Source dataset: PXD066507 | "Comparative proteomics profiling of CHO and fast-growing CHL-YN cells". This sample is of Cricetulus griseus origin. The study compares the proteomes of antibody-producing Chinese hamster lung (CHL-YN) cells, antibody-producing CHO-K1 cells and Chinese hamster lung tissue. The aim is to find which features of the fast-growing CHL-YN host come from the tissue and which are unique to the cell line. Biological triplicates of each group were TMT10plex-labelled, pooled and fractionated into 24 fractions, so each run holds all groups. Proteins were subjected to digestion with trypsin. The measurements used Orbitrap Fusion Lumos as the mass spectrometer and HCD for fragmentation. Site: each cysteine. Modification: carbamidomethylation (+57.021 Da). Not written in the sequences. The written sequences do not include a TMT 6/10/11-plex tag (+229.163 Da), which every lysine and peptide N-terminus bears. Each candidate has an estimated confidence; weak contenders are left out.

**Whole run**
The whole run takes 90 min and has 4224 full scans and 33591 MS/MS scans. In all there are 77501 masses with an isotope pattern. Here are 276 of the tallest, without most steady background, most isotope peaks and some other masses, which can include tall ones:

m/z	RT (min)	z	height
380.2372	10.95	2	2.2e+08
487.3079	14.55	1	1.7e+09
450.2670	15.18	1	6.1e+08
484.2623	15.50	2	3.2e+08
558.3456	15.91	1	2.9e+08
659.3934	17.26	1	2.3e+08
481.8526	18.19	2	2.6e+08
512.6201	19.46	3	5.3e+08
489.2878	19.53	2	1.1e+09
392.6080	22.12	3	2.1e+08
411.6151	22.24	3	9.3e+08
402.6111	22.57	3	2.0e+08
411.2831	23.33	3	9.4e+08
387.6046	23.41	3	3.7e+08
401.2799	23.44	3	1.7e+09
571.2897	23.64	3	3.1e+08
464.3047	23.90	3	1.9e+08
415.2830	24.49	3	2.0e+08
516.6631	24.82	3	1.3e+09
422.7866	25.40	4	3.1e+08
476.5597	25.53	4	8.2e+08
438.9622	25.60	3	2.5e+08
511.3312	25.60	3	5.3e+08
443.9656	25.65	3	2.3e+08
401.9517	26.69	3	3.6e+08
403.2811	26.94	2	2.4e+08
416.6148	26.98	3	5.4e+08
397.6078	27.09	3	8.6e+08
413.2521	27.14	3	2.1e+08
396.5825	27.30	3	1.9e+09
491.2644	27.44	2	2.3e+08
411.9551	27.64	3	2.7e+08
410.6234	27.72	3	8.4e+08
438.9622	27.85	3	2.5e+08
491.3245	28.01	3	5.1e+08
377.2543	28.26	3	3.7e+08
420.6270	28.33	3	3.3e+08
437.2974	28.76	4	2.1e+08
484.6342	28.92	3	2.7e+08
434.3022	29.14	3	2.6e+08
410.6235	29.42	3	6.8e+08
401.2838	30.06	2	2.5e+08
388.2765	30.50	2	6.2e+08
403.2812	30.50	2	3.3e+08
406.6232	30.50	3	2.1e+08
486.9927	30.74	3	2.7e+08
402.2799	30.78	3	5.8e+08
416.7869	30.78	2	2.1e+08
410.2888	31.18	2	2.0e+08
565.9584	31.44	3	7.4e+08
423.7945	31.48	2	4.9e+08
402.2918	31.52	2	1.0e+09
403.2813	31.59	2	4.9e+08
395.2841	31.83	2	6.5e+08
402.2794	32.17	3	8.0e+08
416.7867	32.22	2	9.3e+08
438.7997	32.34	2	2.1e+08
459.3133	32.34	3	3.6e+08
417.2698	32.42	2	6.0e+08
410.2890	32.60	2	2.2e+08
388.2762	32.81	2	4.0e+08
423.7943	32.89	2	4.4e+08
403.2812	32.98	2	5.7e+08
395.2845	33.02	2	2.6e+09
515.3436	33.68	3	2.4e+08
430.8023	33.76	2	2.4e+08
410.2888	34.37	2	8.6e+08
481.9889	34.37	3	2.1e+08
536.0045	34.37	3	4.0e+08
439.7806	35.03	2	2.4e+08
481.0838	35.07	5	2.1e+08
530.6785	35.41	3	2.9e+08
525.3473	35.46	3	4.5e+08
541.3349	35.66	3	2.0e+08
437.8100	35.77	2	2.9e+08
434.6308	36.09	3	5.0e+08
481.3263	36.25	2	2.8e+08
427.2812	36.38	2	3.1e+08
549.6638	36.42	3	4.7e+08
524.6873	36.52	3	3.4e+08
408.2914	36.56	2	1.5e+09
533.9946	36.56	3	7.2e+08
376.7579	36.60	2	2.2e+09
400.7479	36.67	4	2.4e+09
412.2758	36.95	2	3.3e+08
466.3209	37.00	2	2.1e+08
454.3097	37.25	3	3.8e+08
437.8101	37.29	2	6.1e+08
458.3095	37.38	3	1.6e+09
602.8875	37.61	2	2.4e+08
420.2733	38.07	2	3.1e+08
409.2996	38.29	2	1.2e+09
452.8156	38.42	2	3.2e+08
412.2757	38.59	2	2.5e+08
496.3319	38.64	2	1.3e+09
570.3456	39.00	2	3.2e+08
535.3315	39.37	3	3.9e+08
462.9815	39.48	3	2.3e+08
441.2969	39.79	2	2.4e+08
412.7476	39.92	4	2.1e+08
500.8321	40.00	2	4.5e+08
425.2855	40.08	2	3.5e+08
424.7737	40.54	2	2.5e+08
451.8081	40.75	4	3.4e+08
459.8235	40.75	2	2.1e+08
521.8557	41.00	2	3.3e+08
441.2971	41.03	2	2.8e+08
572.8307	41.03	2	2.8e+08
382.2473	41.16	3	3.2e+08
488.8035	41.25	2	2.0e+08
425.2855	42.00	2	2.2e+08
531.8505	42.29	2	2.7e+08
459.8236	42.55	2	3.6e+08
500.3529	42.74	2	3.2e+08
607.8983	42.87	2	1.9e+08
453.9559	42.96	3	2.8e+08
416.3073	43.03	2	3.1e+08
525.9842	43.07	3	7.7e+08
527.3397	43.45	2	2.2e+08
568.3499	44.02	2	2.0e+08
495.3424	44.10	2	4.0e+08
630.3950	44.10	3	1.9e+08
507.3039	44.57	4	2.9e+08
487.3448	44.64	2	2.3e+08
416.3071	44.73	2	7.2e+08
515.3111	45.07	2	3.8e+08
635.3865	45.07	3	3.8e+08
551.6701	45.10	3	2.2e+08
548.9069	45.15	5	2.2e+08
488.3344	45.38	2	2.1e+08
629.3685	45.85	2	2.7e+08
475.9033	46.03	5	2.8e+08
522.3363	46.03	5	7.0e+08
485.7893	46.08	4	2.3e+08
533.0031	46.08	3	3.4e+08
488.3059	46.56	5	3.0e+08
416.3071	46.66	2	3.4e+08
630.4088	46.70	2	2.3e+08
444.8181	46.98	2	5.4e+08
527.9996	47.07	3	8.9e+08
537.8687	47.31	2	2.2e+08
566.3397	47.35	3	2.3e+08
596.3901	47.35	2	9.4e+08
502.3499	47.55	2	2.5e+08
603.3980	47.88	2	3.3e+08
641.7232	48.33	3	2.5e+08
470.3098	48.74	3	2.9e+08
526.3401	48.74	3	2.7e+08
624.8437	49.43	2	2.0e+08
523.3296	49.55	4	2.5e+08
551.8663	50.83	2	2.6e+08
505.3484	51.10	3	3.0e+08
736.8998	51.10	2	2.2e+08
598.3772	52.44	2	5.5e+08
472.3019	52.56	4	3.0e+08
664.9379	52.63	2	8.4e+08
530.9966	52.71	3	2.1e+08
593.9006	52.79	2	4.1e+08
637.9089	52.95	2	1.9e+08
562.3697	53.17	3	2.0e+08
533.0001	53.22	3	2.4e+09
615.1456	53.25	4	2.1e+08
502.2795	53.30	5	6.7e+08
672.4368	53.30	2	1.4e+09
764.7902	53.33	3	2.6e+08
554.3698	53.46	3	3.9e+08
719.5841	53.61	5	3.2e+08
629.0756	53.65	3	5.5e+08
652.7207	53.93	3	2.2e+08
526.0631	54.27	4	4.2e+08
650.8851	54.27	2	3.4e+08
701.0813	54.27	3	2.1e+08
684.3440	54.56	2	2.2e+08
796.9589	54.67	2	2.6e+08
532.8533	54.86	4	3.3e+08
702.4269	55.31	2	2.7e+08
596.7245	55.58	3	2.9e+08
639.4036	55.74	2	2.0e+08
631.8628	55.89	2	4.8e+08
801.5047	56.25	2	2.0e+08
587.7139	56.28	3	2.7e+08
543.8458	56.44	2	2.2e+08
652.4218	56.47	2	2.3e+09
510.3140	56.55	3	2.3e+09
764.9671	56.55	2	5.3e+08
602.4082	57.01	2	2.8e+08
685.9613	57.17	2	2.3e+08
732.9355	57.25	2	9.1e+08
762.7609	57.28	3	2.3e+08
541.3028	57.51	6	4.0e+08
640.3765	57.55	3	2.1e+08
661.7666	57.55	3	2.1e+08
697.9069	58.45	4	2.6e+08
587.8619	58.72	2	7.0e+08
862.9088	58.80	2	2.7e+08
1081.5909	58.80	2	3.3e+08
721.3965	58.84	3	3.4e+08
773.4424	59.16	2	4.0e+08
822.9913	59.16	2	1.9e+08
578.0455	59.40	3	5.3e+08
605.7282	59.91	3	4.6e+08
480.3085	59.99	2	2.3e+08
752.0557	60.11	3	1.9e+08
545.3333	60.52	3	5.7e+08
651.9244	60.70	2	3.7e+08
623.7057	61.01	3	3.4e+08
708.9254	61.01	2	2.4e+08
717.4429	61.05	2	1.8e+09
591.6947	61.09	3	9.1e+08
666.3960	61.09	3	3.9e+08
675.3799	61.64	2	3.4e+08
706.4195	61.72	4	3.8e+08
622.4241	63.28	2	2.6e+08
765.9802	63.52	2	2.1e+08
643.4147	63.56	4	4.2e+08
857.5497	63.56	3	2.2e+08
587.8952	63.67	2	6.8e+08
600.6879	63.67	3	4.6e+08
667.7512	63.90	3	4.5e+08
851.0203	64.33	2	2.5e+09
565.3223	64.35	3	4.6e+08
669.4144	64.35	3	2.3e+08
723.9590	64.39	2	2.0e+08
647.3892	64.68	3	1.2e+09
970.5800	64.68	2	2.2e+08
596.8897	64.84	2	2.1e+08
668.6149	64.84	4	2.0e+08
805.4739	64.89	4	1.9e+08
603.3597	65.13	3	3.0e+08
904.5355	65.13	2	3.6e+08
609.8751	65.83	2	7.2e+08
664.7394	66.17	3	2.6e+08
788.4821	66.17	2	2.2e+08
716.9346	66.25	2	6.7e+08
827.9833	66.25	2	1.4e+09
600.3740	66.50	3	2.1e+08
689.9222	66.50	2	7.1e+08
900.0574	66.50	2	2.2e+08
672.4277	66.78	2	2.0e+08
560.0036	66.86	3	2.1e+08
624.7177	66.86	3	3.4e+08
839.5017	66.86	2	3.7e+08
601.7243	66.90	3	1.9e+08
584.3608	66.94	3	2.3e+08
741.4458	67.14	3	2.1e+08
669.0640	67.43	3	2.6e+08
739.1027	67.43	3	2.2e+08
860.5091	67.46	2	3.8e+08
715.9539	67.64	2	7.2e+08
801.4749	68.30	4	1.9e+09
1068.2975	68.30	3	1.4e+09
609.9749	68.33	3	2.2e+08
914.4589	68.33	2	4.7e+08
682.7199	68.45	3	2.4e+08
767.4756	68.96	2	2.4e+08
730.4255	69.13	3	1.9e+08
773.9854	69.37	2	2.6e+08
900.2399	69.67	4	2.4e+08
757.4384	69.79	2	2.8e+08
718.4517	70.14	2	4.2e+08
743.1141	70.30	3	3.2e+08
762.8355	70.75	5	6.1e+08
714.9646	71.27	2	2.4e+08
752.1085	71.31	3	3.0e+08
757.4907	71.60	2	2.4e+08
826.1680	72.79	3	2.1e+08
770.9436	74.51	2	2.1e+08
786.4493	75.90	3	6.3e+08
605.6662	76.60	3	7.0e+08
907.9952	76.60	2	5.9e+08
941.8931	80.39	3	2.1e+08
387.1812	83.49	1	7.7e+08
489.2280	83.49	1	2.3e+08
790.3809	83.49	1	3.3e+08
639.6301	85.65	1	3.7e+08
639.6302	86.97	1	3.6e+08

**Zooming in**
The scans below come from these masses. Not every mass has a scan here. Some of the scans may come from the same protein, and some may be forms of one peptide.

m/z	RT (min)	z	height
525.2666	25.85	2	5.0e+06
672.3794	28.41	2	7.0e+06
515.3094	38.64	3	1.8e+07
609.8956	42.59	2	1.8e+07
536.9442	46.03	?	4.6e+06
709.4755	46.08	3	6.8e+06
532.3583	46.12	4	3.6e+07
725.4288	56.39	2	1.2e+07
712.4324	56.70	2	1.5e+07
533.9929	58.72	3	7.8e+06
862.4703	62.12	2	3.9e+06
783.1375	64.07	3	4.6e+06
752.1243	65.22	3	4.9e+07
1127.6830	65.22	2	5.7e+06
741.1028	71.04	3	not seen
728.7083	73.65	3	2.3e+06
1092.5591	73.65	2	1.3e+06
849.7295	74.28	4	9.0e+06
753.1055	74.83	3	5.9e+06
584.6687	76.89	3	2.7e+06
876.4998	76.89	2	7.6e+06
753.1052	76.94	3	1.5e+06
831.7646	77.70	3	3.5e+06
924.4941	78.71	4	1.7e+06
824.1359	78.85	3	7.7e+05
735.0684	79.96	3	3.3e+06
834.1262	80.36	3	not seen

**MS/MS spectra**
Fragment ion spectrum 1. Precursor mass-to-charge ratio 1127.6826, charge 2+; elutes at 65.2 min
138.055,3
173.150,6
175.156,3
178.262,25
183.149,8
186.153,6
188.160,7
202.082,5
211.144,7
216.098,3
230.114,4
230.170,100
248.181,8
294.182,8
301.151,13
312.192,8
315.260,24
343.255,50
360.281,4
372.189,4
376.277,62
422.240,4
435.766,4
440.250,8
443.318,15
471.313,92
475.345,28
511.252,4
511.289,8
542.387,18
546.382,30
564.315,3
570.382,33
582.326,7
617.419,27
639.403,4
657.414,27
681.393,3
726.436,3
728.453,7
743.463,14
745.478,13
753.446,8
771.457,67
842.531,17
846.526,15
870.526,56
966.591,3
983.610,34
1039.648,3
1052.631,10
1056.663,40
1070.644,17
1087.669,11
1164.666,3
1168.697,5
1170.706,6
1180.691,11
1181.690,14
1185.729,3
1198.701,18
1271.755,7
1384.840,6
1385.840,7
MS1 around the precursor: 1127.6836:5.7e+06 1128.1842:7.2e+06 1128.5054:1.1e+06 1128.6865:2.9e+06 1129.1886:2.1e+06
Sequence: LQVSNVLSQPLTQAAVK
Match confidence: 0.99
From: Dolichyl-diphosphooligosaccharide--protein glycosyltransferase subunit 2 (Rpn2, A0A9J7G620)
Ions assigned:
mz,ion
376.28,y1
475.35,y2
546.38,y3
617.42,y4
745.48,y5
846.53,y6
1056.66,y8
1271.76,y10
1384.84,y11
343.26,b1
471.31,b2
570.38,b3
657.41,b4
771.46,b5
870.53,b6
983.61,b7
1070.64,b8
1198.70,b9
728.45,y5-17
639.40,b4-18
753.45,b5-18
966.59,b7-17
1052.63,b8-18
1180.69,b9-18
315.26,a1
443.32,a2
542.39,a3
743.46,a5
842.53,a6
1170.71,a9
183.15,PL-28 internal
202.08,SN internal
211.14,PL internal
216.10,SQ internal
230.11,TQ internal
294.18,PLT-18 internal
301.15,VSN internal
312.19,PLT internal
372.19,TQAA internal
440.25,QPLT internal
511.29,PLTQA internal
582.33,PLTQAA internal
230.17,tag ion
1181.69,b9-18 M+1
1385.84,y11 M+1

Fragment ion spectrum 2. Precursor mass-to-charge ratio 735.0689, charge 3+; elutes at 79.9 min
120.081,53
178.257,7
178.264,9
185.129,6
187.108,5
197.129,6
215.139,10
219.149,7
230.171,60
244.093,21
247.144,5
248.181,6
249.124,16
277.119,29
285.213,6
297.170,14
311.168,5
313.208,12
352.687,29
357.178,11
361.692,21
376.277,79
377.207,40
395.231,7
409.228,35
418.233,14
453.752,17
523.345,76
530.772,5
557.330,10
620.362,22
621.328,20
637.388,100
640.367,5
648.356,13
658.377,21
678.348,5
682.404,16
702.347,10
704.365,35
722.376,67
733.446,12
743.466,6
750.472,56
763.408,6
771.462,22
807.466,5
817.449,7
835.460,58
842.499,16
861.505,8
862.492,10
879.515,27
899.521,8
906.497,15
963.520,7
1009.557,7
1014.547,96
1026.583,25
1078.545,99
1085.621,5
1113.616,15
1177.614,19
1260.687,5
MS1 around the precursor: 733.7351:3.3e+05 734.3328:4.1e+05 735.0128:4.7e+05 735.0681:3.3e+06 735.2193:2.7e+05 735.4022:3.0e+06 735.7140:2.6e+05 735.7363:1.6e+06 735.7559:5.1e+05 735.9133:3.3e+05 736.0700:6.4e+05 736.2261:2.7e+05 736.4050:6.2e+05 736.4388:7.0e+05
Sequence: M[Oxidation]PFTLAGDVFELNFK
Match confidence: 0.99
From: Dolichyl-diphosphooligosaccharide--protein glycosyltransferase subunit 2 (Rpn2, A0A9J7G620)
Ions assigned:
mz,ion
376.28,y1
523.35,y2
637.39,y3
750.47,y4
879.52,y5
1026.58,y6
377.21,b1
621.33,b3
722.38,b4
835.46,b5
906.50,b6
963.52,b7
1078.55,b8
1177.61,b9
620.36,y3-17
733.45,y4-17
861.51,y5-18
862.49,y5-17
1009.56,y6-17
557.33,b3-64
658.38,b4-64
704.37,b4-18
771.46,b5-64
817.45,b5-18
842.50,b6-64
899.52,b7-64
1014.55,b8-64
1113.62,b9-64
1260.69,b10-64
807.47,a5
185.13,LA internal
197.13,TL-18 internal
215.14,TL internal
219.15,VF-28 internal
244.09,AGD internal
247.14,VF internal
249.12,FT internal
277.12,FE internal
357.18,ELN internal
120.08,immonium F
230.17,tag ion

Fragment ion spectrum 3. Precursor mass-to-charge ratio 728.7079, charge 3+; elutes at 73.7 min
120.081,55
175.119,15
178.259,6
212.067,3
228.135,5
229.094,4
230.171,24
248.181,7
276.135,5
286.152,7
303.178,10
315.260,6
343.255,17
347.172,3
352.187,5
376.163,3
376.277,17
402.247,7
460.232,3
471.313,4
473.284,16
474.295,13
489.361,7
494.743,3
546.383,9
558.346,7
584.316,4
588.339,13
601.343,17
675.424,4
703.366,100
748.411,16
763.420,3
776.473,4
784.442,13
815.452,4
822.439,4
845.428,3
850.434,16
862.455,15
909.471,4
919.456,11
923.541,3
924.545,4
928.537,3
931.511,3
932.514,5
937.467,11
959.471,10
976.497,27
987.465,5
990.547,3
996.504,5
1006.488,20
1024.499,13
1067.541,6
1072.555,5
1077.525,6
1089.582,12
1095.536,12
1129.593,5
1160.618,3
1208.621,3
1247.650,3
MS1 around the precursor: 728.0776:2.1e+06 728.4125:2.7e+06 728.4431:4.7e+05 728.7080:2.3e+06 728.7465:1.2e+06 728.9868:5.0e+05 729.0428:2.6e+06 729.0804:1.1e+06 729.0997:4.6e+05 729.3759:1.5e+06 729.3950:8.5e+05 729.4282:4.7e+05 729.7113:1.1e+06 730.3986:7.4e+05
Sequence: LMNDFSSALNNFQAVQR
Match confidence: 0.99
From: Syntaxin-12 (Stx12, G3H204)
Ions assigned:
mz,ion
175.12,y1
303.18,y2
402.25,y3
473.28,y4
601.34,y5
748.41,y6
862.46,y7
976.50,y8
1089.58,y9
1160.62,y10
1247.65,y11
343.26,b1
474.30,b2
588.34,b3
703.37,b4
850.43,b5
937.47,b6
1024.50,b7
1095.54,b8
1208.62,b9
286.15,y2-17
584.32,y5-17
845.43,y7-17
959.47,y8-17
1072.56,y9-17
919.46,b6-18
1006.49,b7-18
1077.53,b8-18
315.26,a1
822.44,a5
909.47,a6
996.50,a7
1067.54,a8
228.14,LN internal
229.09,NN internal
276.14,FQ internal
347.17,FQA internal
376.16,NNF internal
120.08,immonium F
230.17,tag ion
Likely interfering peptide: LQSPEFQSLFTEGLK (3+, m/z 728.08): y1 376.28, b2 471.31, y2 489.36, y3 546.38, b3 558.35, y4 675.42, y5 776.47, b5 784.44, y6 923.54, b6 931.51

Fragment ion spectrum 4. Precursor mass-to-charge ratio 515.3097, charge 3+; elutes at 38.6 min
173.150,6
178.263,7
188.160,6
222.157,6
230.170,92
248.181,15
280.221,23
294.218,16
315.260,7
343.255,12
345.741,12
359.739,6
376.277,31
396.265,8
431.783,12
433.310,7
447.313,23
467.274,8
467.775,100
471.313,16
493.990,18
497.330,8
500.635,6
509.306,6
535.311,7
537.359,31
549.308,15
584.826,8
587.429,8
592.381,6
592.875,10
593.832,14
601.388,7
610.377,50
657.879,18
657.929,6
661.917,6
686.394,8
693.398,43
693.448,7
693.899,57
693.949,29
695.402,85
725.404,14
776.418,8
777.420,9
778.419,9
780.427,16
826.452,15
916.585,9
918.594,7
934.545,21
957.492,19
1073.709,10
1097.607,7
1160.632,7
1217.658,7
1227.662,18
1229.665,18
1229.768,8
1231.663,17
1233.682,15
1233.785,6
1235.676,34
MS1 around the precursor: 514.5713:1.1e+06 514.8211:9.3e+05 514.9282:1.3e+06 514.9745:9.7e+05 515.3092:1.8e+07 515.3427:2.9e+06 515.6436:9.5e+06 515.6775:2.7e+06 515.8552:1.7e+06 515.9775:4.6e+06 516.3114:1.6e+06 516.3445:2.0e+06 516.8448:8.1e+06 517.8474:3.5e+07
Sequence: KMTDYAK
Match confidence: 0.99
From: 26S proteasome non-ATPase regulatory subunit 8 (Psmd8, A0A9J7GI07)
Ions assigned:
mz,ion
376.28,y1
447.31,y2
610.38,y3
725.40,y4
826.45,y5
957.49,y6
587.43,b1
294.22,b1^2+
359.74,b2^2+
934.55,b4
467.78,b4^2+
1097.61,b5
549.31,b5^2+
584.83,b6^2+
509.31,parent-18^3+
230.17,tag ion

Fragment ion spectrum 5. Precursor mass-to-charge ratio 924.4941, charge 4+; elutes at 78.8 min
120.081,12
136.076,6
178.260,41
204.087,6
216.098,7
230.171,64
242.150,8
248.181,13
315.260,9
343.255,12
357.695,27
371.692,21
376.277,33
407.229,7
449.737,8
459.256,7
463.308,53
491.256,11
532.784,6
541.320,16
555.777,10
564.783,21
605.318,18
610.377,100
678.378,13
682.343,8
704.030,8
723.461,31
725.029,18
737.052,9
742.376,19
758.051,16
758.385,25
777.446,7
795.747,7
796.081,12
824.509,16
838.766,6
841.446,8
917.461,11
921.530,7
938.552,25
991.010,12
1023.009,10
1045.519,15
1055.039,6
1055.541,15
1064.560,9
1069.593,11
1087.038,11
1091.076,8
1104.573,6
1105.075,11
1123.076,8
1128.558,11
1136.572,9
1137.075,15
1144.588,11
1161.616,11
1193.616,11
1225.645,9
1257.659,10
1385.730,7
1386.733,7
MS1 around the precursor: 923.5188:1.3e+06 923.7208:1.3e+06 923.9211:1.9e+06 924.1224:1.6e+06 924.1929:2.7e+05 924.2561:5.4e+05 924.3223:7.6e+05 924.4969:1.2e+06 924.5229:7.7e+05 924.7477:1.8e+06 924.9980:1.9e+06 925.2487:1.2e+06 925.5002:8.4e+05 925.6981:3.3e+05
Sequence: LM[Oxidation]DHVGTEPSMKEDQVIQLMNTIFSK
Match confidence: 0.99
From: Dolichyl-diphosphooligosaccharide--protein glycosyltransferase subunit 2 (Rpn2, A0A9J7G620)
Ions assigned:
mz,ion
376.28,y1
463.31,y2
610.38,y3
723.46,y4
824.51,y5
938.55,y6
1069.59,y7
343.26,b1
605.32,b3
742.38,b4
371.69,b4^2+
841.45,b5
449.74,b6^2+
1128.56,b8
564.78,b8^2+
1023.01,b14^2+
682.34,b14^3+
1087.04,b15^2+
725.03,b15^3+
1136.57,b16^2+
758.05,b16^3+
795.75,b17^3+
921.53,y6-17
541.32,b3-64
678.38,b4-64
777.45,b5-64
491.26,b7-18^2+
1064.56,b8-64
555.78,b8-18^2+
1161.62,b9-64
315.26,a1
216.10,NT internal
242.15,IQ internal
917.46,PSMKED internal
120.08,immonium F
230.17,tag ion
758.39,b16^3+ M+1
796.08,b17^3+ M+1
1137.08,b16^2+ M+1

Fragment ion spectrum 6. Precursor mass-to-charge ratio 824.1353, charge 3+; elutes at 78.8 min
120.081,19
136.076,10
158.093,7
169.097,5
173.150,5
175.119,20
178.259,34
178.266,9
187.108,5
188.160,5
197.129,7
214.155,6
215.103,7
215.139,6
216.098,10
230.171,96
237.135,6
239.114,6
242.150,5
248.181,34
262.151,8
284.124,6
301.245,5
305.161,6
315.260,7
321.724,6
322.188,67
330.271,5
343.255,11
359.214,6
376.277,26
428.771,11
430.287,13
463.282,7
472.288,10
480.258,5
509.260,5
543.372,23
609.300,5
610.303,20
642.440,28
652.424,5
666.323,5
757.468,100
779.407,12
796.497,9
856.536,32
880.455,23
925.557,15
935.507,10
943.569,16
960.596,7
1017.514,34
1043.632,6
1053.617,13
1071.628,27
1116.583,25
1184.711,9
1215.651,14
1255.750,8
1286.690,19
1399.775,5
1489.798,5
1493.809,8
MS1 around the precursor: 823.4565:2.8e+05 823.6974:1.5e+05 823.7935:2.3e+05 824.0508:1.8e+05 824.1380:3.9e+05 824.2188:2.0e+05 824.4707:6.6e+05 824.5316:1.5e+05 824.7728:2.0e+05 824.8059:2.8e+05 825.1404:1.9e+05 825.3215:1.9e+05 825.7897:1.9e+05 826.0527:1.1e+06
Sequence: LSLVDVSQIAVVHTLQTDFR
Match confidence: 0.99
From: SPRY domain-containing protein 4 (Spryd4, G3HRN5)
Ions assigned:
mz,ion
175.12,y1
322.19,y2
666.32,y5
779.41,y6
880.46,y7
1017.51,y8
509.26,y8^2+
1116.58,y9
1215.65,y10
1286.69,y11
1399.78,y12
343.26,b1
430.29,b2
543.37,b3
642.44,b4
757.47,b5
856.54,b6
943.57,b7
1071.63,b8
1184.71,b9
1255.75,b10
158.09,y1-17
305.16,y2-17
925.56,b7-18
1053.62,b8-18
315.26,a1
1043.63,a8
169.10,VS-18 internal
187.11,VS internal
197.13,TL-18 internal
214.16,QI-28 internal
215.10,VD internal
215.14,TL internal
216.10,SQ internal
237.14,VH internal
239.11,HT internal
242.15,QI internal
480.26,HTLQ internal
120.08,immonium F
230.17,tag ion

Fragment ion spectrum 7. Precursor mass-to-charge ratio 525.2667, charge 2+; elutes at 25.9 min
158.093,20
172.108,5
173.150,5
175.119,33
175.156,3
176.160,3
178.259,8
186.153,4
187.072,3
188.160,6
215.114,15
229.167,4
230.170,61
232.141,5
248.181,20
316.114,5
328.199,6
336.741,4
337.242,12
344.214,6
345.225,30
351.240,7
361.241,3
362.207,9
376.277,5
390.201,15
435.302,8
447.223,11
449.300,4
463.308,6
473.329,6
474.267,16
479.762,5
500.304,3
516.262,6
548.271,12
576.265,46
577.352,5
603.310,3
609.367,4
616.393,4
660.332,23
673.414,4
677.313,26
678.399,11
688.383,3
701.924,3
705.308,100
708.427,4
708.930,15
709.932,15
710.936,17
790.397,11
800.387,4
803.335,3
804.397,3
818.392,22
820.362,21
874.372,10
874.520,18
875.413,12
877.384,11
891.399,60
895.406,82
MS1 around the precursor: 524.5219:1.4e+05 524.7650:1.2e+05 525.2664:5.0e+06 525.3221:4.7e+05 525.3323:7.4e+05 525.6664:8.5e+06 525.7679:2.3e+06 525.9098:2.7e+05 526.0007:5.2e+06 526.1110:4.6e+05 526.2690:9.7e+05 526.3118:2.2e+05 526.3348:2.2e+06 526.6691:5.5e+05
Sequence: CGEELGR
Match confidence: 0.99
From: 26S proteasome non-ATPase regulatory subunit 8 (Psmd8, A0A9J7GI07)
Ions assigned:
mz,ion
175.12,y1
232.14,y2
345.23,y3
474.27,y4
603.31,y5
660.33,y6
390.20,b1
447.22,b2
576.27,b3
705.31,b4
818.39,b5
875.41,b6
158.09,y1-17
215.11,y2-17
328.20,y3-17
800.39,b5-18
362.21,a1
548.27,a3
677.31,a4
790.40,a5
516.26,parent-18^2+
187.07,GE internal
316.11,GEE internal
230.17,tag ion

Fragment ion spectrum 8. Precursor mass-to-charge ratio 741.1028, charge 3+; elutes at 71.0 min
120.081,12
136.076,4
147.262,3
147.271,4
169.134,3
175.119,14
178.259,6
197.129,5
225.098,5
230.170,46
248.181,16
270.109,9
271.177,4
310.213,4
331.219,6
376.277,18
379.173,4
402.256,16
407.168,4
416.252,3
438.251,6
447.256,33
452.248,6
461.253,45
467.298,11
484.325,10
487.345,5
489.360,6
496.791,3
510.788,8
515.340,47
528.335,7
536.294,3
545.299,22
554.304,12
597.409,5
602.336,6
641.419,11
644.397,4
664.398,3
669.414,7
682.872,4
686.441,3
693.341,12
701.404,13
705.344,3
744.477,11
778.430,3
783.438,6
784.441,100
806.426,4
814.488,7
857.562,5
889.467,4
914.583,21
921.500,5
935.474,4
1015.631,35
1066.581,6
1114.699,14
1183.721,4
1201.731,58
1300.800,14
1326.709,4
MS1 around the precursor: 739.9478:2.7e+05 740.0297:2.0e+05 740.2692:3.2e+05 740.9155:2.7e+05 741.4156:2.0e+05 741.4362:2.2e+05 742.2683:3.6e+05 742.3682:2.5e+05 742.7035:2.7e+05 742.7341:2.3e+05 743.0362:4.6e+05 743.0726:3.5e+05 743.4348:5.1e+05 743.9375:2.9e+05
Sequence: TALPGDHVSVTGIFLPVLR
Match confidence: 0.99
From: DNA replication licensing factor MCM7 (Mcm7, A0A8C2MVH8)
Ions assigned:
mz,ion
175.12,y1
484.33,y4
597.41,y5
744.48,y6
857.56,y7
914.58,y8
1015.63,y9
1114.70,y10
1201.73,y11
1300.80,y12
331.22,b1
402.26,b2
515.34,b3
669.41,b5
784.44,b6
921.50,b7
461.25,b7^2+
510.79,b8^2+
554.30,b9^2+
682.87,b12^2+
271.18,y2-17
467.30,y4-17
1183.72,y11-18
452.25,b7-18^2+
545.30,b9-18^2+
487.35,a3
641.42,a5
169.13,PV-28 internal
197.13,PV internal
270.11,PGD internal
310.21,LPV internal
407.17,PGDH internal
120.08,immonium F
230.17,tag ion

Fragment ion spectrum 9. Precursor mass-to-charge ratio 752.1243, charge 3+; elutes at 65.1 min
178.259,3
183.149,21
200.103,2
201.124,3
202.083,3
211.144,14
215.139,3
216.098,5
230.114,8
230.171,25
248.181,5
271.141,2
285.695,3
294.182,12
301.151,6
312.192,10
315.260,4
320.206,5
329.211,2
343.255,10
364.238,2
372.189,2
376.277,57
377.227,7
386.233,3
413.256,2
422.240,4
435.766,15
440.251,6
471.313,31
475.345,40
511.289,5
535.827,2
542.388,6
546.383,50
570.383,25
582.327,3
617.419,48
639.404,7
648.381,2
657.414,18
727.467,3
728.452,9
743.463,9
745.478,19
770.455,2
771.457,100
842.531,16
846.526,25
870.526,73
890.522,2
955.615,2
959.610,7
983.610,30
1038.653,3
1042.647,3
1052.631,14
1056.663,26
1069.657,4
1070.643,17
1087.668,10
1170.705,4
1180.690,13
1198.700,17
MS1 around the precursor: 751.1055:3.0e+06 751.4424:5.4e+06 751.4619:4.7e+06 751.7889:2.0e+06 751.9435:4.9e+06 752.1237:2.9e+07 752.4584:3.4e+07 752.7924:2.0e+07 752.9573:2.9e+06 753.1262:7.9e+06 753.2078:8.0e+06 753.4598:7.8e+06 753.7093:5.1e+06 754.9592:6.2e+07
The same neutral mass as scan 1, in a different charge state and at about the same time. The peaks in common include that scan's b9, y1, y2, y3, y4, y5, y6 and y8.
Sequence: LQVSNVLSQPLTQAAVK
Match confidence: 0.99
From: Dolichyl-diphosphooligosaccharide--protein glycosyltransferase subunit 2 (Rpn2, A0A9J7G620)
Ions assigned:
mz,ion
376.28,y1
475.35,y2
546.38,y3
617.42,y4
745.48,y5
846.53,y6
959.61,y7
1056.66,y8
343.26,b1
471.31,b2
570.38,b3
657.41,b4
771.46,b5
870.53,b6
983.61,b7
1070.64,b8
1198.70,b9
728.45,y5-17
1038.65,y8-18
639.40,b4-18
1052.63,b8-18
1180.69,b9-18
315.26,a1
542.39,a3
743.46,a5
842.53,a6
955.62,a7
1042.65,a8
1170.71,a9
183.15,PL-28 internal
200.10,QA internal
201.12,LS internal
202.08,SN internal
211.14,PL internal
215.14,LT internal
216.10,SQ internal
230.11,TQ internal
271.14,QAA internal
294.18,PLT-18 internal
301.15,VSN internal
312.19,PLT internal
372.19,TQAA internal
440.25,QPLT internal
511.29,PLTQA internal
582.33,PLTQAA internal
230.17,tag ion

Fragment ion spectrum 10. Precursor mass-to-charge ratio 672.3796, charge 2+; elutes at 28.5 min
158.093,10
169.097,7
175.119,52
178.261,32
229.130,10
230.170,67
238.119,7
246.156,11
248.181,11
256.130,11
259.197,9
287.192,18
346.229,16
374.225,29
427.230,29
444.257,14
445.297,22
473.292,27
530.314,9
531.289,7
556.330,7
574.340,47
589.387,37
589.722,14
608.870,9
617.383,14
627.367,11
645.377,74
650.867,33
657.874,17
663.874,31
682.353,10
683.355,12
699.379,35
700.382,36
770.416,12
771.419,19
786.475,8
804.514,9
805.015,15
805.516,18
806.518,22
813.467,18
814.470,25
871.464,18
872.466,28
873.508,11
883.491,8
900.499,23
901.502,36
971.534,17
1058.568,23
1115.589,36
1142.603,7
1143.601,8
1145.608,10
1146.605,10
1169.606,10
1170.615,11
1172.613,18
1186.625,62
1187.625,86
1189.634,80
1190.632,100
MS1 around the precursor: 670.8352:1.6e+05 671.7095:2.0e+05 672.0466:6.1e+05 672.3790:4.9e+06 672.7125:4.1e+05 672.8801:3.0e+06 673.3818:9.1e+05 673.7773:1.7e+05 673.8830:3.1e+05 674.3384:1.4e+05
Sequence: GSVTAPASPTAR
Match confidence: 0.99
From: Isoaspartyl peptidase/L-asparaginase (Asrgl1, A0A9J7JDP9)
Ions assigned:
mz,ion
175.12,y1
246.16,y2
444.26,y4
531.29,y5
699.38,y7
770.42,y8
871.46,y9
287.19,b1
374.23,b2
473.29,b3
574.34,b4
645.38,b5
813.47,b7
900.50,b8
158.09,y1-17
229.13,y2-17
427.23,y4-17
682.35,y7-17
556.33,b4-18
627.37,b5-18
259.20,a1
346.23,a2
445.30,a3
617.38,a5
238.12,PAS-18 internal
256.13,PAS internal
230.17,tag ion

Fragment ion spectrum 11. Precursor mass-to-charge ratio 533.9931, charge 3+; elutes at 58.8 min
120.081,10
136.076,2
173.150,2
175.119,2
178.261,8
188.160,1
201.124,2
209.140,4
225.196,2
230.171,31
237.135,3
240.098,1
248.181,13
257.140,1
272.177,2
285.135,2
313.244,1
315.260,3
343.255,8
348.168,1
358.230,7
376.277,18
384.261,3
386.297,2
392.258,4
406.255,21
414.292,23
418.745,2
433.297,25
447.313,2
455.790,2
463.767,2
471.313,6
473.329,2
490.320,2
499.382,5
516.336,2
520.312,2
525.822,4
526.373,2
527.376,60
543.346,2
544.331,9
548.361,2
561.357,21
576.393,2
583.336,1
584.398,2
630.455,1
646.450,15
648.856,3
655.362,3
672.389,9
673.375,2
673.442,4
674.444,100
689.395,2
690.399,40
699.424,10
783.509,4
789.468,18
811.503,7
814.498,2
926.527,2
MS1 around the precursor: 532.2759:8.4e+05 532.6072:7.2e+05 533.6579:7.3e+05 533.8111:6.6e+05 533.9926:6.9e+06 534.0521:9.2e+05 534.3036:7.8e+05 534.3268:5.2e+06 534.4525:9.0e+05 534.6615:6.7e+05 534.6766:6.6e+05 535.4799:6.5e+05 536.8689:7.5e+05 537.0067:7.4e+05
Sequence: LALFHVEQGK
Match confidence: 0.99
From: Isoaspartyl peptidase/L-asparaginase (Asrgl1, A0A9J7JDP9)
Ions assigned:
mz,ion
376.28,y1
433.30,y2
561.36,y3
690.40,y4
789.47,y5
926.53,y6
463.77,y6^2+
343.26,b1
414.29,b2
527.38,b3
674.44,b4
811.50,b5
406.26,b5^2+
455.79,b6^2+
520.31,b7^2+
543.35,y3-18
544.33,y3-17
672.39,y4-18
673.38,y4-17
315.26,a1
386.30,a2
499.38,a3
646.45,a4
783.51,a5
209.14,HV-28 internal
237.14,HV internal
257.14,FH-28 internal
285.14,FH internal
120.08,immonium F
230.17,tag ion

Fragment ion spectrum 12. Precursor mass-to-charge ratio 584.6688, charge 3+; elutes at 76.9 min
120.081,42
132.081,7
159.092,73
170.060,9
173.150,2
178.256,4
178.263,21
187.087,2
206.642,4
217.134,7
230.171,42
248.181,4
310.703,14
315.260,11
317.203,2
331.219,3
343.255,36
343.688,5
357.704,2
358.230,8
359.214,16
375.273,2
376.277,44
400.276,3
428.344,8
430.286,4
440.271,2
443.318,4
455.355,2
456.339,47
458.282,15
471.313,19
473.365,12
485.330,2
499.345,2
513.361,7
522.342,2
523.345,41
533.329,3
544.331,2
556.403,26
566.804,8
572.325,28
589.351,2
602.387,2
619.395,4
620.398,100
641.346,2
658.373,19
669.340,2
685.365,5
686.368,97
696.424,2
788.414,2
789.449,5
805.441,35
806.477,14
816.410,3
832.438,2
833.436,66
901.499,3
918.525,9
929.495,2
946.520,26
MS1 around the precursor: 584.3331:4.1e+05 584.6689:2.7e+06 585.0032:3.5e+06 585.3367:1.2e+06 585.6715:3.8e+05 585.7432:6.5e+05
Sequence: EVNNFLWPFK
Match confidence: 0.99
From: Large ribosomal subunit protein uL30 (Rpl7, A0A8C2QMC9)
Ions assigned:
mz,ion
376.28,y1
523.35,y2
620.40,y3
310.70,y3^2+
806.48,y4
359.21,b1
458.28,b2
572.33,b3
686.37,b4
833.44,b5
946.52,b6
602.39,y3-18
789.45,y4-17
440.27,b2-18
669.34,b4-17
816.41,b5-17
929.50,b6-17
331.22,a1
430.29,a2
544.33,a3
658.37,a4
805.44,a5
918.53,a6
120.08,immonium F
159.09,immonium W
230.17,tag ion

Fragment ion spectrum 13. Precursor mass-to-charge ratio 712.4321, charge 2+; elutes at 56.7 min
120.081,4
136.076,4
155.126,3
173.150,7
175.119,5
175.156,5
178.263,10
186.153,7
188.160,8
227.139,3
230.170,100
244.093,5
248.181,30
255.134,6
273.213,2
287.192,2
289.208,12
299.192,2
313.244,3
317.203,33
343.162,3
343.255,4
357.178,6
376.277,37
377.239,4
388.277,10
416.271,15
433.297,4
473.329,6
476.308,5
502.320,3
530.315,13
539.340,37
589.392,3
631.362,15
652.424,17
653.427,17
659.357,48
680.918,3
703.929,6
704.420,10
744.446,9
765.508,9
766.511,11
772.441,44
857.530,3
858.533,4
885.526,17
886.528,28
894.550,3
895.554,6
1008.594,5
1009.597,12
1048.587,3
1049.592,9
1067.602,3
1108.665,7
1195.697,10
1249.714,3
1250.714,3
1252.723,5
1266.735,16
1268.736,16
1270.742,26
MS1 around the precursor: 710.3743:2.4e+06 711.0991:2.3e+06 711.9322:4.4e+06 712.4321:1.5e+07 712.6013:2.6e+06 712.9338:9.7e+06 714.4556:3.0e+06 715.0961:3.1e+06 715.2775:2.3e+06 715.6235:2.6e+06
Sequence: SVNELIYK
Match confidence: 0.99
From: Large ribosomal subunit protein uL30 (Rpl7, A0A8C2QMC9)
Ions assigned:
mz,ion
376.28,y1
539.34,y2
652.42,y3
765.51,y4
894.55,y5
1008.59,y6
317.20,b1
416.27,b2
530.32,b3
659.36,b4
772.44,b5
885.53,b6
1048.59,b7
289.21,a1
388.28,a2
502.32,a3
631.36,a4
744.45,a5
857.53,a6
244.09,NE internal
343.16,VNE internal
357.18,NEL internal
136.08,immonium Y
230.17,tag ion

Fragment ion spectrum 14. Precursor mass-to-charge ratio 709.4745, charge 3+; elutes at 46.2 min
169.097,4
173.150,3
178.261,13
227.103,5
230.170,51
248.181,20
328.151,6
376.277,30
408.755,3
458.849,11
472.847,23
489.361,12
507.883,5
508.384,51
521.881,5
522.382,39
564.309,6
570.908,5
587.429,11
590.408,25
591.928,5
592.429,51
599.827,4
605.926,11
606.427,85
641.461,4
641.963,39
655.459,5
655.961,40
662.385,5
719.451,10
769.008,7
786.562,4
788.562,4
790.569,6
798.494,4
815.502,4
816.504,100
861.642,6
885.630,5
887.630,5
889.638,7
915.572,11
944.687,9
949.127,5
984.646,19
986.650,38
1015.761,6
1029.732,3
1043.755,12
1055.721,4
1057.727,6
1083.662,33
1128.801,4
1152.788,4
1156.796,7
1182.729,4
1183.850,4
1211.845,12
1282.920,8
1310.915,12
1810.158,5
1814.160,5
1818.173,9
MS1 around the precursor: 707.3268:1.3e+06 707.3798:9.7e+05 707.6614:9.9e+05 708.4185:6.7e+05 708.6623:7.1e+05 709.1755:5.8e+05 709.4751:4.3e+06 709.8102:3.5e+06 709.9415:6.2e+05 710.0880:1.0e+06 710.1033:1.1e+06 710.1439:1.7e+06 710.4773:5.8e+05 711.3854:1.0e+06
Sequence: KKVPAVPETLK
Match confidence: 0.99
From: Large ribosomal subunit protein uL30 (Rpl7, A0A8C2QMC9)
Ions assigned:
mz,ion
376.28,y1
489.36,y2
590.41,y3
719.45,y4
816.50,y5
408.76,y5^2+
915.57,y6
1083.66,y8
1182.73,y9
587.43,b1
944.69,b2
472.85,b2^2+
1043.76,b3
522.38,b3^2+
570.91,b4^2+
1211.85,b5
606.43,b5^2+
1310.92,b6
655.96,b6^2+
769.01,b8^2+
798.49,y5-18
1015.76,a3
1183.85,a5
1282.92,a6
169.10,PA internal
227.10,PE internal
328.15,PET internal
230.17,tag ion

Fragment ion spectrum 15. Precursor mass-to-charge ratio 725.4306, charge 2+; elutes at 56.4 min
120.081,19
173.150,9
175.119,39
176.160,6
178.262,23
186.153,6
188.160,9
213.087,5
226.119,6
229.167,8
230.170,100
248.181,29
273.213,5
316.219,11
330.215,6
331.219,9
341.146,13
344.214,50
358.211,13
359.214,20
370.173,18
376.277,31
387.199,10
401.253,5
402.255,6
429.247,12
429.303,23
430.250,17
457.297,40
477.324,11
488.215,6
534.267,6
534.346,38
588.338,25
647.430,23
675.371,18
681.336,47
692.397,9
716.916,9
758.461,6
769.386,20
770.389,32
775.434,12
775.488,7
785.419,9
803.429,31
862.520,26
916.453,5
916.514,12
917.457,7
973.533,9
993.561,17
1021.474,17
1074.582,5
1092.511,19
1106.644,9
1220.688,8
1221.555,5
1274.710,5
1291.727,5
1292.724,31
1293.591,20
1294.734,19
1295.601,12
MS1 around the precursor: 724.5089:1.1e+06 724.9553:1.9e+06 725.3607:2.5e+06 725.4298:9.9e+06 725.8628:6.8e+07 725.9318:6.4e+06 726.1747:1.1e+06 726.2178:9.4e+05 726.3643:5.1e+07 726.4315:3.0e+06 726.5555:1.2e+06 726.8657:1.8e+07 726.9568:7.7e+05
Sequence: NLMSQLGTK
Match confidence: 0.99
From: Syntaxin-12 (Stx12, G3H204)
Ions assigned:
mz,ion
376.28,y1
477.32,y2
534.35,y3
647.43,y4
775.49,y5
862.52,y6
993.56,y7
1106.64,y8
344.21,b1
457.30,b2
588.34,b3
675.37,b4
803.43,b5
916.51,b6
973.53,b7
1074.58,b8
758.46,y5-17
785.42,b5-18
316.22,a1
429.30,a2
775.43,a5
716.92,parent-17^2+
230.17,tag ion
Likely interfering peptide: EAPQDFFPDR (2+, m/z 725.86): y1 175.12, y3 387.20, b2 430.25, y4 534.27, y5 681.34, b5 770.39, b6 917.46, y8 1021.47, y9 1092.51

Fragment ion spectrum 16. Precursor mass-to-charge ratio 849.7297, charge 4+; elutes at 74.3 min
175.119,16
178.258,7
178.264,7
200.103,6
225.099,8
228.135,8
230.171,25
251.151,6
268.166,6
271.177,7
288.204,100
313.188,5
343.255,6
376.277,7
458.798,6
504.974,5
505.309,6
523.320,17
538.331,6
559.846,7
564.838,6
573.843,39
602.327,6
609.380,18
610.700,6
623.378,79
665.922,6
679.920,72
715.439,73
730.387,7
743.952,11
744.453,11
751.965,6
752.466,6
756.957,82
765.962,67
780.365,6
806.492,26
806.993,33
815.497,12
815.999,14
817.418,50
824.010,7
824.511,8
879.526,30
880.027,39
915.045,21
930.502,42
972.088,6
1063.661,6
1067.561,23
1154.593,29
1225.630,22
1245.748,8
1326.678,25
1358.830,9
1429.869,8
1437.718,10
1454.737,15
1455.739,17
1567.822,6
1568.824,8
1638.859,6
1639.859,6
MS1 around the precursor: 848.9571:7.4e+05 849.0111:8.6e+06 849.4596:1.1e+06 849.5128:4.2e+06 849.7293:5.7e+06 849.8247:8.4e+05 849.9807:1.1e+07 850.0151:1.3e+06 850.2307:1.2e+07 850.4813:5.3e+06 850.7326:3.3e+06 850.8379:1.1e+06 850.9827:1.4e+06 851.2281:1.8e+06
Sequence: LSKEETVLATVQALQTASHLSQQADLR
Match confidence: 0.99
From: Dolichyl-diphosphooligosaccharide--protein glycosyltransferase subunit 2 (Rpn2, A0A9J7G620)
Ions assigned:
mz,ion
175.12,y1
288.20,y2
602.33,y5
730.39,y6
817.42,y7
930.50,y8
1067.56,y9
1154.59,y10
1225.63,y11
1326.68,y12
1454.74,y13
1567.82,y14
1638.86,y15
343.26,b1
458.80,b4^2+
523.32,b5^2+
573.84,b6^2+
1245.75,b7
623.38,b7^2+
1358.83,b8
679.92,b8^2+
1429.87,b9
715.44,b9^2+
765.96,b10^2+
815.50,b11^2+
879.53,b12^2+
915.05,b13^2+
271.18,y2-17
1437.72,y13-17
564.84,b6-18^2+
756.96,b10-18^2+
806.49,b11-18^2+
200.10,QA internal
225.10,SH internal
228.14,VQ internal
251.15,HL internal
313.19,QAL internal
230.17,tag ion
806.99,b11-18^2+ M+1
816.00,b11^2+ M+1
880.03,b12^2+ M+1
1455.74,y13 M+1
1568.82,y14 M+1
1639.86,y15 M+1

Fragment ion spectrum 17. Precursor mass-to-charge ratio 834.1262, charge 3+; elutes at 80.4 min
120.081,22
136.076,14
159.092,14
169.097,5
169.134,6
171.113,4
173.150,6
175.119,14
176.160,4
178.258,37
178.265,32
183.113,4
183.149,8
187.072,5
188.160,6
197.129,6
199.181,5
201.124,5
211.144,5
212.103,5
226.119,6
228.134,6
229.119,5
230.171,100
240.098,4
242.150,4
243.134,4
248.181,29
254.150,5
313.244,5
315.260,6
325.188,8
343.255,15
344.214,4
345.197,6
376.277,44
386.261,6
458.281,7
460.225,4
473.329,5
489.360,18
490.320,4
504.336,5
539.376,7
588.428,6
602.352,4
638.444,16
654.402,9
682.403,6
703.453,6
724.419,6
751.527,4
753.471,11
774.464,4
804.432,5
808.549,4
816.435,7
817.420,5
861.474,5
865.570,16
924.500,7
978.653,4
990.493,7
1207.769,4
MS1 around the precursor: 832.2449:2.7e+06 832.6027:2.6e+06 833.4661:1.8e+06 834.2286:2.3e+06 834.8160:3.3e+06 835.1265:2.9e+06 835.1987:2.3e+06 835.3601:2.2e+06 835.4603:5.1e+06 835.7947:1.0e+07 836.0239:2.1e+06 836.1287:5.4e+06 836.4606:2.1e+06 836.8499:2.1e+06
Sequence: none found

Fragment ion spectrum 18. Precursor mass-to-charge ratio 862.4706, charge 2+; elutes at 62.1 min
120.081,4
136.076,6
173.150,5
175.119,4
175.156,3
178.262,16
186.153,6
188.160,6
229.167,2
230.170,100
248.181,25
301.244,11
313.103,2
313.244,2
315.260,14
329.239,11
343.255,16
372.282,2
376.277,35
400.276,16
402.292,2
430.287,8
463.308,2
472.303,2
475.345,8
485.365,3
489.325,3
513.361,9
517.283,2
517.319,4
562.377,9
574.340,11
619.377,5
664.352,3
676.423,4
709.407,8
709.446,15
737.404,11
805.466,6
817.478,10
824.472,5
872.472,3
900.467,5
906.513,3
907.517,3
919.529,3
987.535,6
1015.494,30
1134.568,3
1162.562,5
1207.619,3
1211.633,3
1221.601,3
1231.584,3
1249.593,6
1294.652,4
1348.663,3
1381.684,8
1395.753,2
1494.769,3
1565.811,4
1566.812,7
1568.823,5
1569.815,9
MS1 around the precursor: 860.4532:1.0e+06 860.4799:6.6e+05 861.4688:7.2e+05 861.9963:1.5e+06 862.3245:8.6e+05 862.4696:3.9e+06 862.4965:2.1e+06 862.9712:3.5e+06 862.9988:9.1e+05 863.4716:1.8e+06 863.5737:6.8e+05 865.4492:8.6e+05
Sequence: LSSGYYDFSVK
Match confidence: 0.99
From: Dolichyl-diphosphooligosaccharide--protein glycosyltransferase subunit 2 (Rpn2, A0A9J7G620)
Ions assigned:
mz,ion
376.28,y1
475.35,y2
562.38,y3
709.45,y4
824.47,y5
987.54,y6
1207.62,y8
1294.65,y9
1381.68,y10
343.26,b1
430.29,b2
517.32,b3
574.34,b4
737.40,b5
900.47,b6
1015.49,b7
1162.56,b8
1249.59,b9
1348.66,b10
1231.58,b9-18
315.26,a1
402.29,a2
489.33,a3
709.41,a5
872.47,a6
1134.57,a8
1221.60,a9
120.08,immonium F
136.08,immonium Y
230.17,tag ion
Likely interfering peptide: VALYETPTGWK (2+, m/z 862.00): b2 400.28, b3 513.36, y3 619.38, b4 676.42, b5 805.47, y5 817.48, b6 906.51

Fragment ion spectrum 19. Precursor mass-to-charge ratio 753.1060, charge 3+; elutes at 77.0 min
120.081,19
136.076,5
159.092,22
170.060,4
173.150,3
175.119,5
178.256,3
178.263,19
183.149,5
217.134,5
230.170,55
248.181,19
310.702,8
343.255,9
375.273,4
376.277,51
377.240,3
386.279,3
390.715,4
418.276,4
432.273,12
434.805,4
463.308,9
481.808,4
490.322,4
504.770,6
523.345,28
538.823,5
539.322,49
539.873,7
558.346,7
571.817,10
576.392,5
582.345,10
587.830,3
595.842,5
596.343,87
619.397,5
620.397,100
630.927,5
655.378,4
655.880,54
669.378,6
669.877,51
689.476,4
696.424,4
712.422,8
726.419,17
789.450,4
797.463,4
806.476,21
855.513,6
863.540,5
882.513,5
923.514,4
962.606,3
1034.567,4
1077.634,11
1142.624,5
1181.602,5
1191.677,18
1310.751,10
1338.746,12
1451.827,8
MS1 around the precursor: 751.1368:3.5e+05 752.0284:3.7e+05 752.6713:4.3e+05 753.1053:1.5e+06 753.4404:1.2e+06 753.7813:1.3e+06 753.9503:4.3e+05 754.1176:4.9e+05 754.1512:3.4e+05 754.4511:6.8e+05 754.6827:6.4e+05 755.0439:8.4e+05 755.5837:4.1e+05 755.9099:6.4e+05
Compared with scan 12, this peptide measures about 505.31 Da heavier. The peaks in common include that scan's y1, y2, y3, y3^2+ and y4. Moved by the same mass: scan 12's b3 to 1077.63 (b5 here), b4 to 1191.68 (b6 here), b5 to 1338.75 (b7 here), b6 to 1451.83 (b8 here).
Sequence: FKEVN[Deamidated]NFLWPFK
Match confidence: 0.98
From: Large ribosomal subunit protein uL30 (Rpl7, A0A8C2QMC9)
Ions assigned:
mz,ion
376.28,y1
523.35,y2
620.40,y3
310.70,y3^2+
806.48,y4
377.24,b1
863.54,b3
432.27,b3^2+
962.61,b4
481.81,b4^2+
1077.63,b5
539.32,b5^2+
1191.68,b6
596.34,b6^2+
1338.75,b7
669.88,b7^2+
1451.83,b8
726.42,b8^2+
789.45,y4-17
587.83,b6-17^2+
1310.75,a7
120.08,immonium F
159.09,immonium W
230.17,tag ion

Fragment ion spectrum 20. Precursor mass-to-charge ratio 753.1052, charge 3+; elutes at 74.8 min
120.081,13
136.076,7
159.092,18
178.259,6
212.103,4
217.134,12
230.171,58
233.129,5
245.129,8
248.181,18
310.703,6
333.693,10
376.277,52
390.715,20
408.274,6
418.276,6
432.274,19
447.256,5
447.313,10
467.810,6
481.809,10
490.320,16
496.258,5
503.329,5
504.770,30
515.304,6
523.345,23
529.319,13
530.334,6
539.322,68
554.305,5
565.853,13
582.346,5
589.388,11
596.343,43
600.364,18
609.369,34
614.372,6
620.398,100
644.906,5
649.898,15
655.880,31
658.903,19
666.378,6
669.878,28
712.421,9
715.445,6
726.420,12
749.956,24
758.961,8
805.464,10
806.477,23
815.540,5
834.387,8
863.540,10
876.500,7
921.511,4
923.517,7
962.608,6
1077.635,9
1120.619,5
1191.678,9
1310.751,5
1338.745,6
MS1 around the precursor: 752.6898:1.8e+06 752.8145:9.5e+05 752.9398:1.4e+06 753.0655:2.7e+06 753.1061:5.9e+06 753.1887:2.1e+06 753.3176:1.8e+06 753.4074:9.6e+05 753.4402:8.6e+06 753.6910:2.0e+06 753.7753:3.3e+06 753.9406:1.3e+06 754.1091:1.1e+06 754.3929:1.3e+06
Same precursor as scan 19, but 2 min earlier. Shared peaks include that scan's b7, b7^2+, b8^2+, y1, y2, y3, y3^2+ and y4.
Sequence: FKEVN[Deamidated]NFLWPFK
Match confidence: 0.98
From: Large ribosomal subunit protein uL30 (Rpl7, A0A8C2QMC9)
Ions assigned:
mz,ion
376.28,y1
523.35,y2
620.40,y3
310.70,y3^2+
806.48,y4
863.54,b3
432.27,b3^2+
962.61,b4
481.81,b4^2+
1077.64,b5
539.32,b5^2+
1191.68,b6
596.34,b6^2+
1338.75,b7
669.88,b7^2+
726.42,b8^2+
1310.75,a7
217.13,PF-28 internal
245.13,PF internal
120.08,immonium F
159.09,immonium W
230.17,tag ion

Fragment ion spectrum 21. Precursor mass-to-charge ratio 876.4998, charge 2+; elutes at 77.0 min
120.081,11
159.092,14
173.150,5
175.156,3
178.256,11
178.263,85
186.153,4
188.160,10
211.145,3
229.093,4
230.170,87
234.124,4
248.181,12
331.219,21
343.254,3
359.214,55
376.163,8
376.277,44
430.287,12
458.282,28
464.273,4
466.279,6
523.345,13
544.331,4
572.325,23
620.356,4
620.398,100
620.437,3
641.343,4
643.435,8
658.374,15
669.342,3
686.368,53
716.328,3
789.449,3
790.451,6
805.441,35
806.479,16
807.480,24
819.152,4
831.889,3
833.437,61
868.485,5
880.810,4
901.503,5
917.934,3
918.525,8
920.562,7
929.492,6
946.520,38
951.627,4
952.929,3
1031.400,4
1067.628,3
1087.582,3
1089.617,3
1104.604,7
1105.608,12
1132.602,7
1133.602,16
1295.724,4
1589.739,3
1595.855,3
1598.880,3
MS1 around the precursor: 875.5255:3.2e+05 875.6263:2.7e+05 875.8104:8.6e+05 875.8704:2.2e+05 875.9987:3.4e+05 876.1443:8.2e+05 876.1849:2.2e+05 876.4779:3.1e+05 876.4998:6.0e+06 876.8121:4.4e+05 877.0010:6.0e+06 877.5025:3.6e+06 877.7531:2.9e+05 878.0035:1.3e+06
The same neutral mass as scan 12, in a different charge state and at about the same time. The peaks in common include scan 12's b3, b4, b5, b6, y1, y2, y3 and y4.
Sequence: EVNNFLWPFK
Match confidence: 0.99
From: Large ribosomal subunit protein uL30 (Rpl7, A0A8C2QMC9)
Ions assigned:
mz,ion
376.28,y1
523.35,y2
620.40,y3
806.48,y4
359.21,b1
458.28,b2
572.33,b3
686.37,b4
833.44,b5
946.52,b6
1132.60,b7
789.45,y4-17
669.34,b4-17
929.49,b6-17
331.22,a1
430.29,a2
544.33,a3
658.37,a4
805.44,a5
918.53,a6
1104.60,a7
229.09,NN internal
376.16,NNF internal
120.08,immonium F
159.09,immonium W
230.17,tag ion

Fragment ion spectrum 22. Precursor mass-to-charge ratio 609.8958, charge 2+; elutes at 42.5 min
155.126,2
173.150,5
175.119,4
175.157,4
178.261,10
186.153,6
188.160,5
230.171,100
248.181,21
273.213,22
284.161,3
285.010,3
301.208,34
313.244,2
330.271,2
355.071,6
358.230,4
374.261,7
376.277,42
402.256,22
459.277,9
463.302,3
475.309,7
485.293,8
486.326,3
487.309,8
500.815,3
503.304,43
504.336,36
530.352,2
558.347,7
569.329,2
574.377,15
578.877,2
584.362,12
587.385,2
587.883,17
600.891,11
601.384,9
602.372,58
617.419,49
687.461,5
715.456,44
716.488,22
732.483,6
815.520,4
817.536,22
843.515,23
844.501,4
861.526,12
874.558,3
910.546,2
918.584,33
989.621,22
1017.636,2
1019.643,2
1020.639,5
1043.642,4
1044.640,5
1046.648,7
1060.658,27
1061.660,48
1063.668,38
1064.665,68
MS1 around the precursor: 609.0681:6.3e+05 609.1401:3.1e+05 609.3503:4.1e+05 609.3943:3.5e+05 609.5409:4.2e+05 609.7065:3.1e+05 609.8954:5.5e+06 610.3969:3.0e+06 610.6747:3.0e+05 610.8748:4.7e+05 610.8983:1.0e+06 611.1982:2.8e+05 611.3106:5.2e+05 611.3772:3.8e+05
Sequence: ATTVLQK
Match confidence: 0.99
From: Dolichyl-diphosphooligosaccharide--protein glycosyltransferase subunit 2 (Rpn2, A0A9J7G620)
Ions assigned:
mz,ion
376.28,y1
504.34,y2
617.42,y3
716.49,y4
817.54,y5
918.58,y6
301.21,b1
402.26,b2
503.30,b3
602.37,b4
715.46,b5
843.52,b6
486.33,y2-18
487.31,y2-17
485.29,b3-18
584.36,b4-18
273.21,a1
374.26,a2
475.31,a3
574.38,a4
687.46,a5
815.52,a6
600.89,parent-18^2+
601.38,parent-17^2+
230.17,tag ion

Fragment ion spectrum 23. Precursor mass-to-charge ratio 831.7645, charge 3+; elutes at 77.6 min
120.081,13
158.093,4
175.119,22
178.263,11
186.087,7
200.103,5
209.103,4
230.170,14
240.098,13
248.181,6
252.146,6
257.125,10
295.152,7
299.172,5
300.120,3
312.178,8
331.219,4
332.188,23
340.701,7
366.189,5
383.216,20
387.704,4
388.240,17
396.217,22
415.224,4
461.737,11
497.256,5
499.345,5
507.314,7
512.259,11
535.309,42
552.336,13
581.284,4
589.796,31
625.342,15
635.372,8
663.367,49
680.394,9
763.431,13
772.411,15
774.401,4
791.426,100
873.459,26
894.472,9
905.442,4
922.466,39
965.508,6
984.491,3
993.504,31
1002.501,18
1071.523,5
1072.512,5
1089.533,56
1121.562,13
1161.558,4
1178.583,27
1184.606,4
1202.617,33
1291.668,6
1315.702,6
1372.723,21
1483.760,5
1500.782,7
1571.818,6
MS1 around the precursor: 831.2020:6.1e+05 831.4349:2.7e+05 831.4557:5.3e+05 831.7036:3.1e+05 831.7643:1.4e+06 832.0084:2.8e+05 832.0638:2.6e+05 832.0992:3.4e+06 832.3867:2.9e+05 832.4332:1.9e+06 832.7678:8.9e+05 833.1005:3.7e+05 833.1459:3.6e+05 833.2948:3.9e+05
Sequence: TGFQQMAQGLLSETFLEAHR
Match confidence: 0.99
From: DNA replication licensing factor MCM7 (Mcm7, A0A8C2MVH8)
Ions assigned:
mz,ion
175.12,y1
312.18,y2
383.22,y3
512.26,y4
625.34,y5
772.41,y6
873.46,y7
1002.50,y8
1089.53,y9
1202.62,y10
1315.70,y11
1372.72,y12
1500.78,y13
1571.82,y14
331.22,b1
388.24,b2
535.31,b3
663.37,b4
791.43,b5
922.47,b6
993.50,b7
1121.56,b8
1178.58,b9
1291.67,b10
158.09,y1-17
295.15,y2-17
366.19,y3-17
984.49,y8-18
1071.52,y9-18
1072.51,y9-17
1184.61,y10-18
1483.76,y13-17
774.40,b5-17
905.44,b6-17
1161.56,b9-17
507.31,a3
635.37,a4
763.43,a5
894.47,a6
965.51,a7
186.09,QG internal
200.10,AQ internal
209.10,AH internal
257.13,QQ internal
299.17,QGL internal
120.08,immonium F
230.17,tag ion

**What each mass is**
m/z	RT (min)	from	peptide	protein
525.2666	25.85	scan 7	CGEELGR	Psmd8
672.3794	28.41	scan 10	GSVTAPASPTAR	Asrgl1
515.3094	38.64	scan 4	KMTDYAK	Psmd8
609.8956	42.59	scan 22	ATTVLQK	Rpn2
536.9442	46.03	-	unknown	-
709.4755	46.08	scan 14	KKVPAVPETLK	Rpl7
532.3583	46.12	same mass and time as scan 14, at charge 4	KKVPAVPETLK	Rpl7
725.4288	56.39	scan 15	NLMSQLGTK	Stx12
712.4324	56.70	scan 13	SVNELIYK	Rpl7
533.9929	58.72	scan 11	LALFHVEQGK	Asrgl1
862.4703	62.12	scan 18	LSSGYYDFSVK	Rpn2
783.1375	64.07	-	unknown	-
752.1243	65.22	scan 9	LQVSNVLSQPLTQAAVK	Rpn2
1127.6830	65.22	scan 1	LQVSNVLSQPLTQAAVK	Rpn2
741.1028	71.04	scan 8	TALPGDHVSVTGIFLPVLR	Mcm7
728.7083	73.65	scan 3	LMNDFSSALNNFQAVQR	Stx12
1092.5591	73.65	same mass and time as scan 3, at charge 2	LMNDFSSALNNFQAVQR	Stx12
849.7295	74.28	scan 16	LSKEETVLATVQALQTASHLSQQADLR	Rpn2
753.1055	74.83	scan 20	FKEVN[Deamidated]NFLWPFK	Rpl7
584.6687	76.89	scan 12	EVNNFLWPFK	Rpl7
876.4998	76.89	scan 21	EVNNFLWPFK	Rpl7
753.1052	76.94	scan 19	FKEVN[Deamidated]NFLWPFK	Rpl7
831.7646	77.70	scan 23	TGFQQMAQGLLSETFLEAHR	Mcm7
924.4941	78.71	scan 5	LM[Oxidation]DHVGTEPSMKEDQVIQLMNTIFSK	Rpn2
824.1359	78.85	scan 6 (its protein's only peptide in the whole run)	LSLVDVSQIAVVHTLQTDFR	Spryd4 (rests on one peptide)
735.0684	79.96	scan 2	M[Oxidation]PFTLAGDVFELNFK	Rpn2
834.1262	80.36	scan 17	unknown	-

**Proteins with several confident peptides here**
- Scans 1, 2, 5, 9, 16, 18 and 22: 6 peptides of Dolichyl-diphosphooligosaccharide--protein glycosyltransferase subunit 2 (Rpn2, A0A9J7G620). These scans cover residues 152-178, 218-243, 290-306, 317-338 and 342-352 of its 660 residues.
- Scans 3 and 15: 2 peptides of Syntaxin-12 (Stx12, G3H204). These scans cover residues 45-53 and 106-122 of its 274 residues.
- Scans 4 and 7: 2 peptides of 26S proteasome non-ATPase regulatory subunit 8 (Psmd8, A0A9J7GI07). These scans cover residues 180-186 and 366-372 of its 418 residues.
- Scans 8 and 23: 2 peptides of DNA replication licensing factor MCM7 (Mcm7, A0A8C2MVH8). These scans cover residues 264-302 of its 719 residues.
- Scans 10 and 11: 2 peptides of Isoaspartyl peptidase/L-asparaginase (Asrgl1, A0A9J7JDP9). These scans cover residues 15-26 and 263-272 of its 389 residues.
- Scans 12, 13, 14, 19, 20 and 21: 4 peptides of Large ribosomal subunit protein uL30 (Rpl7, A0A8C2QMC9). These scans cover residues 9-19, 149-156 and 201-212 of its 248 residues.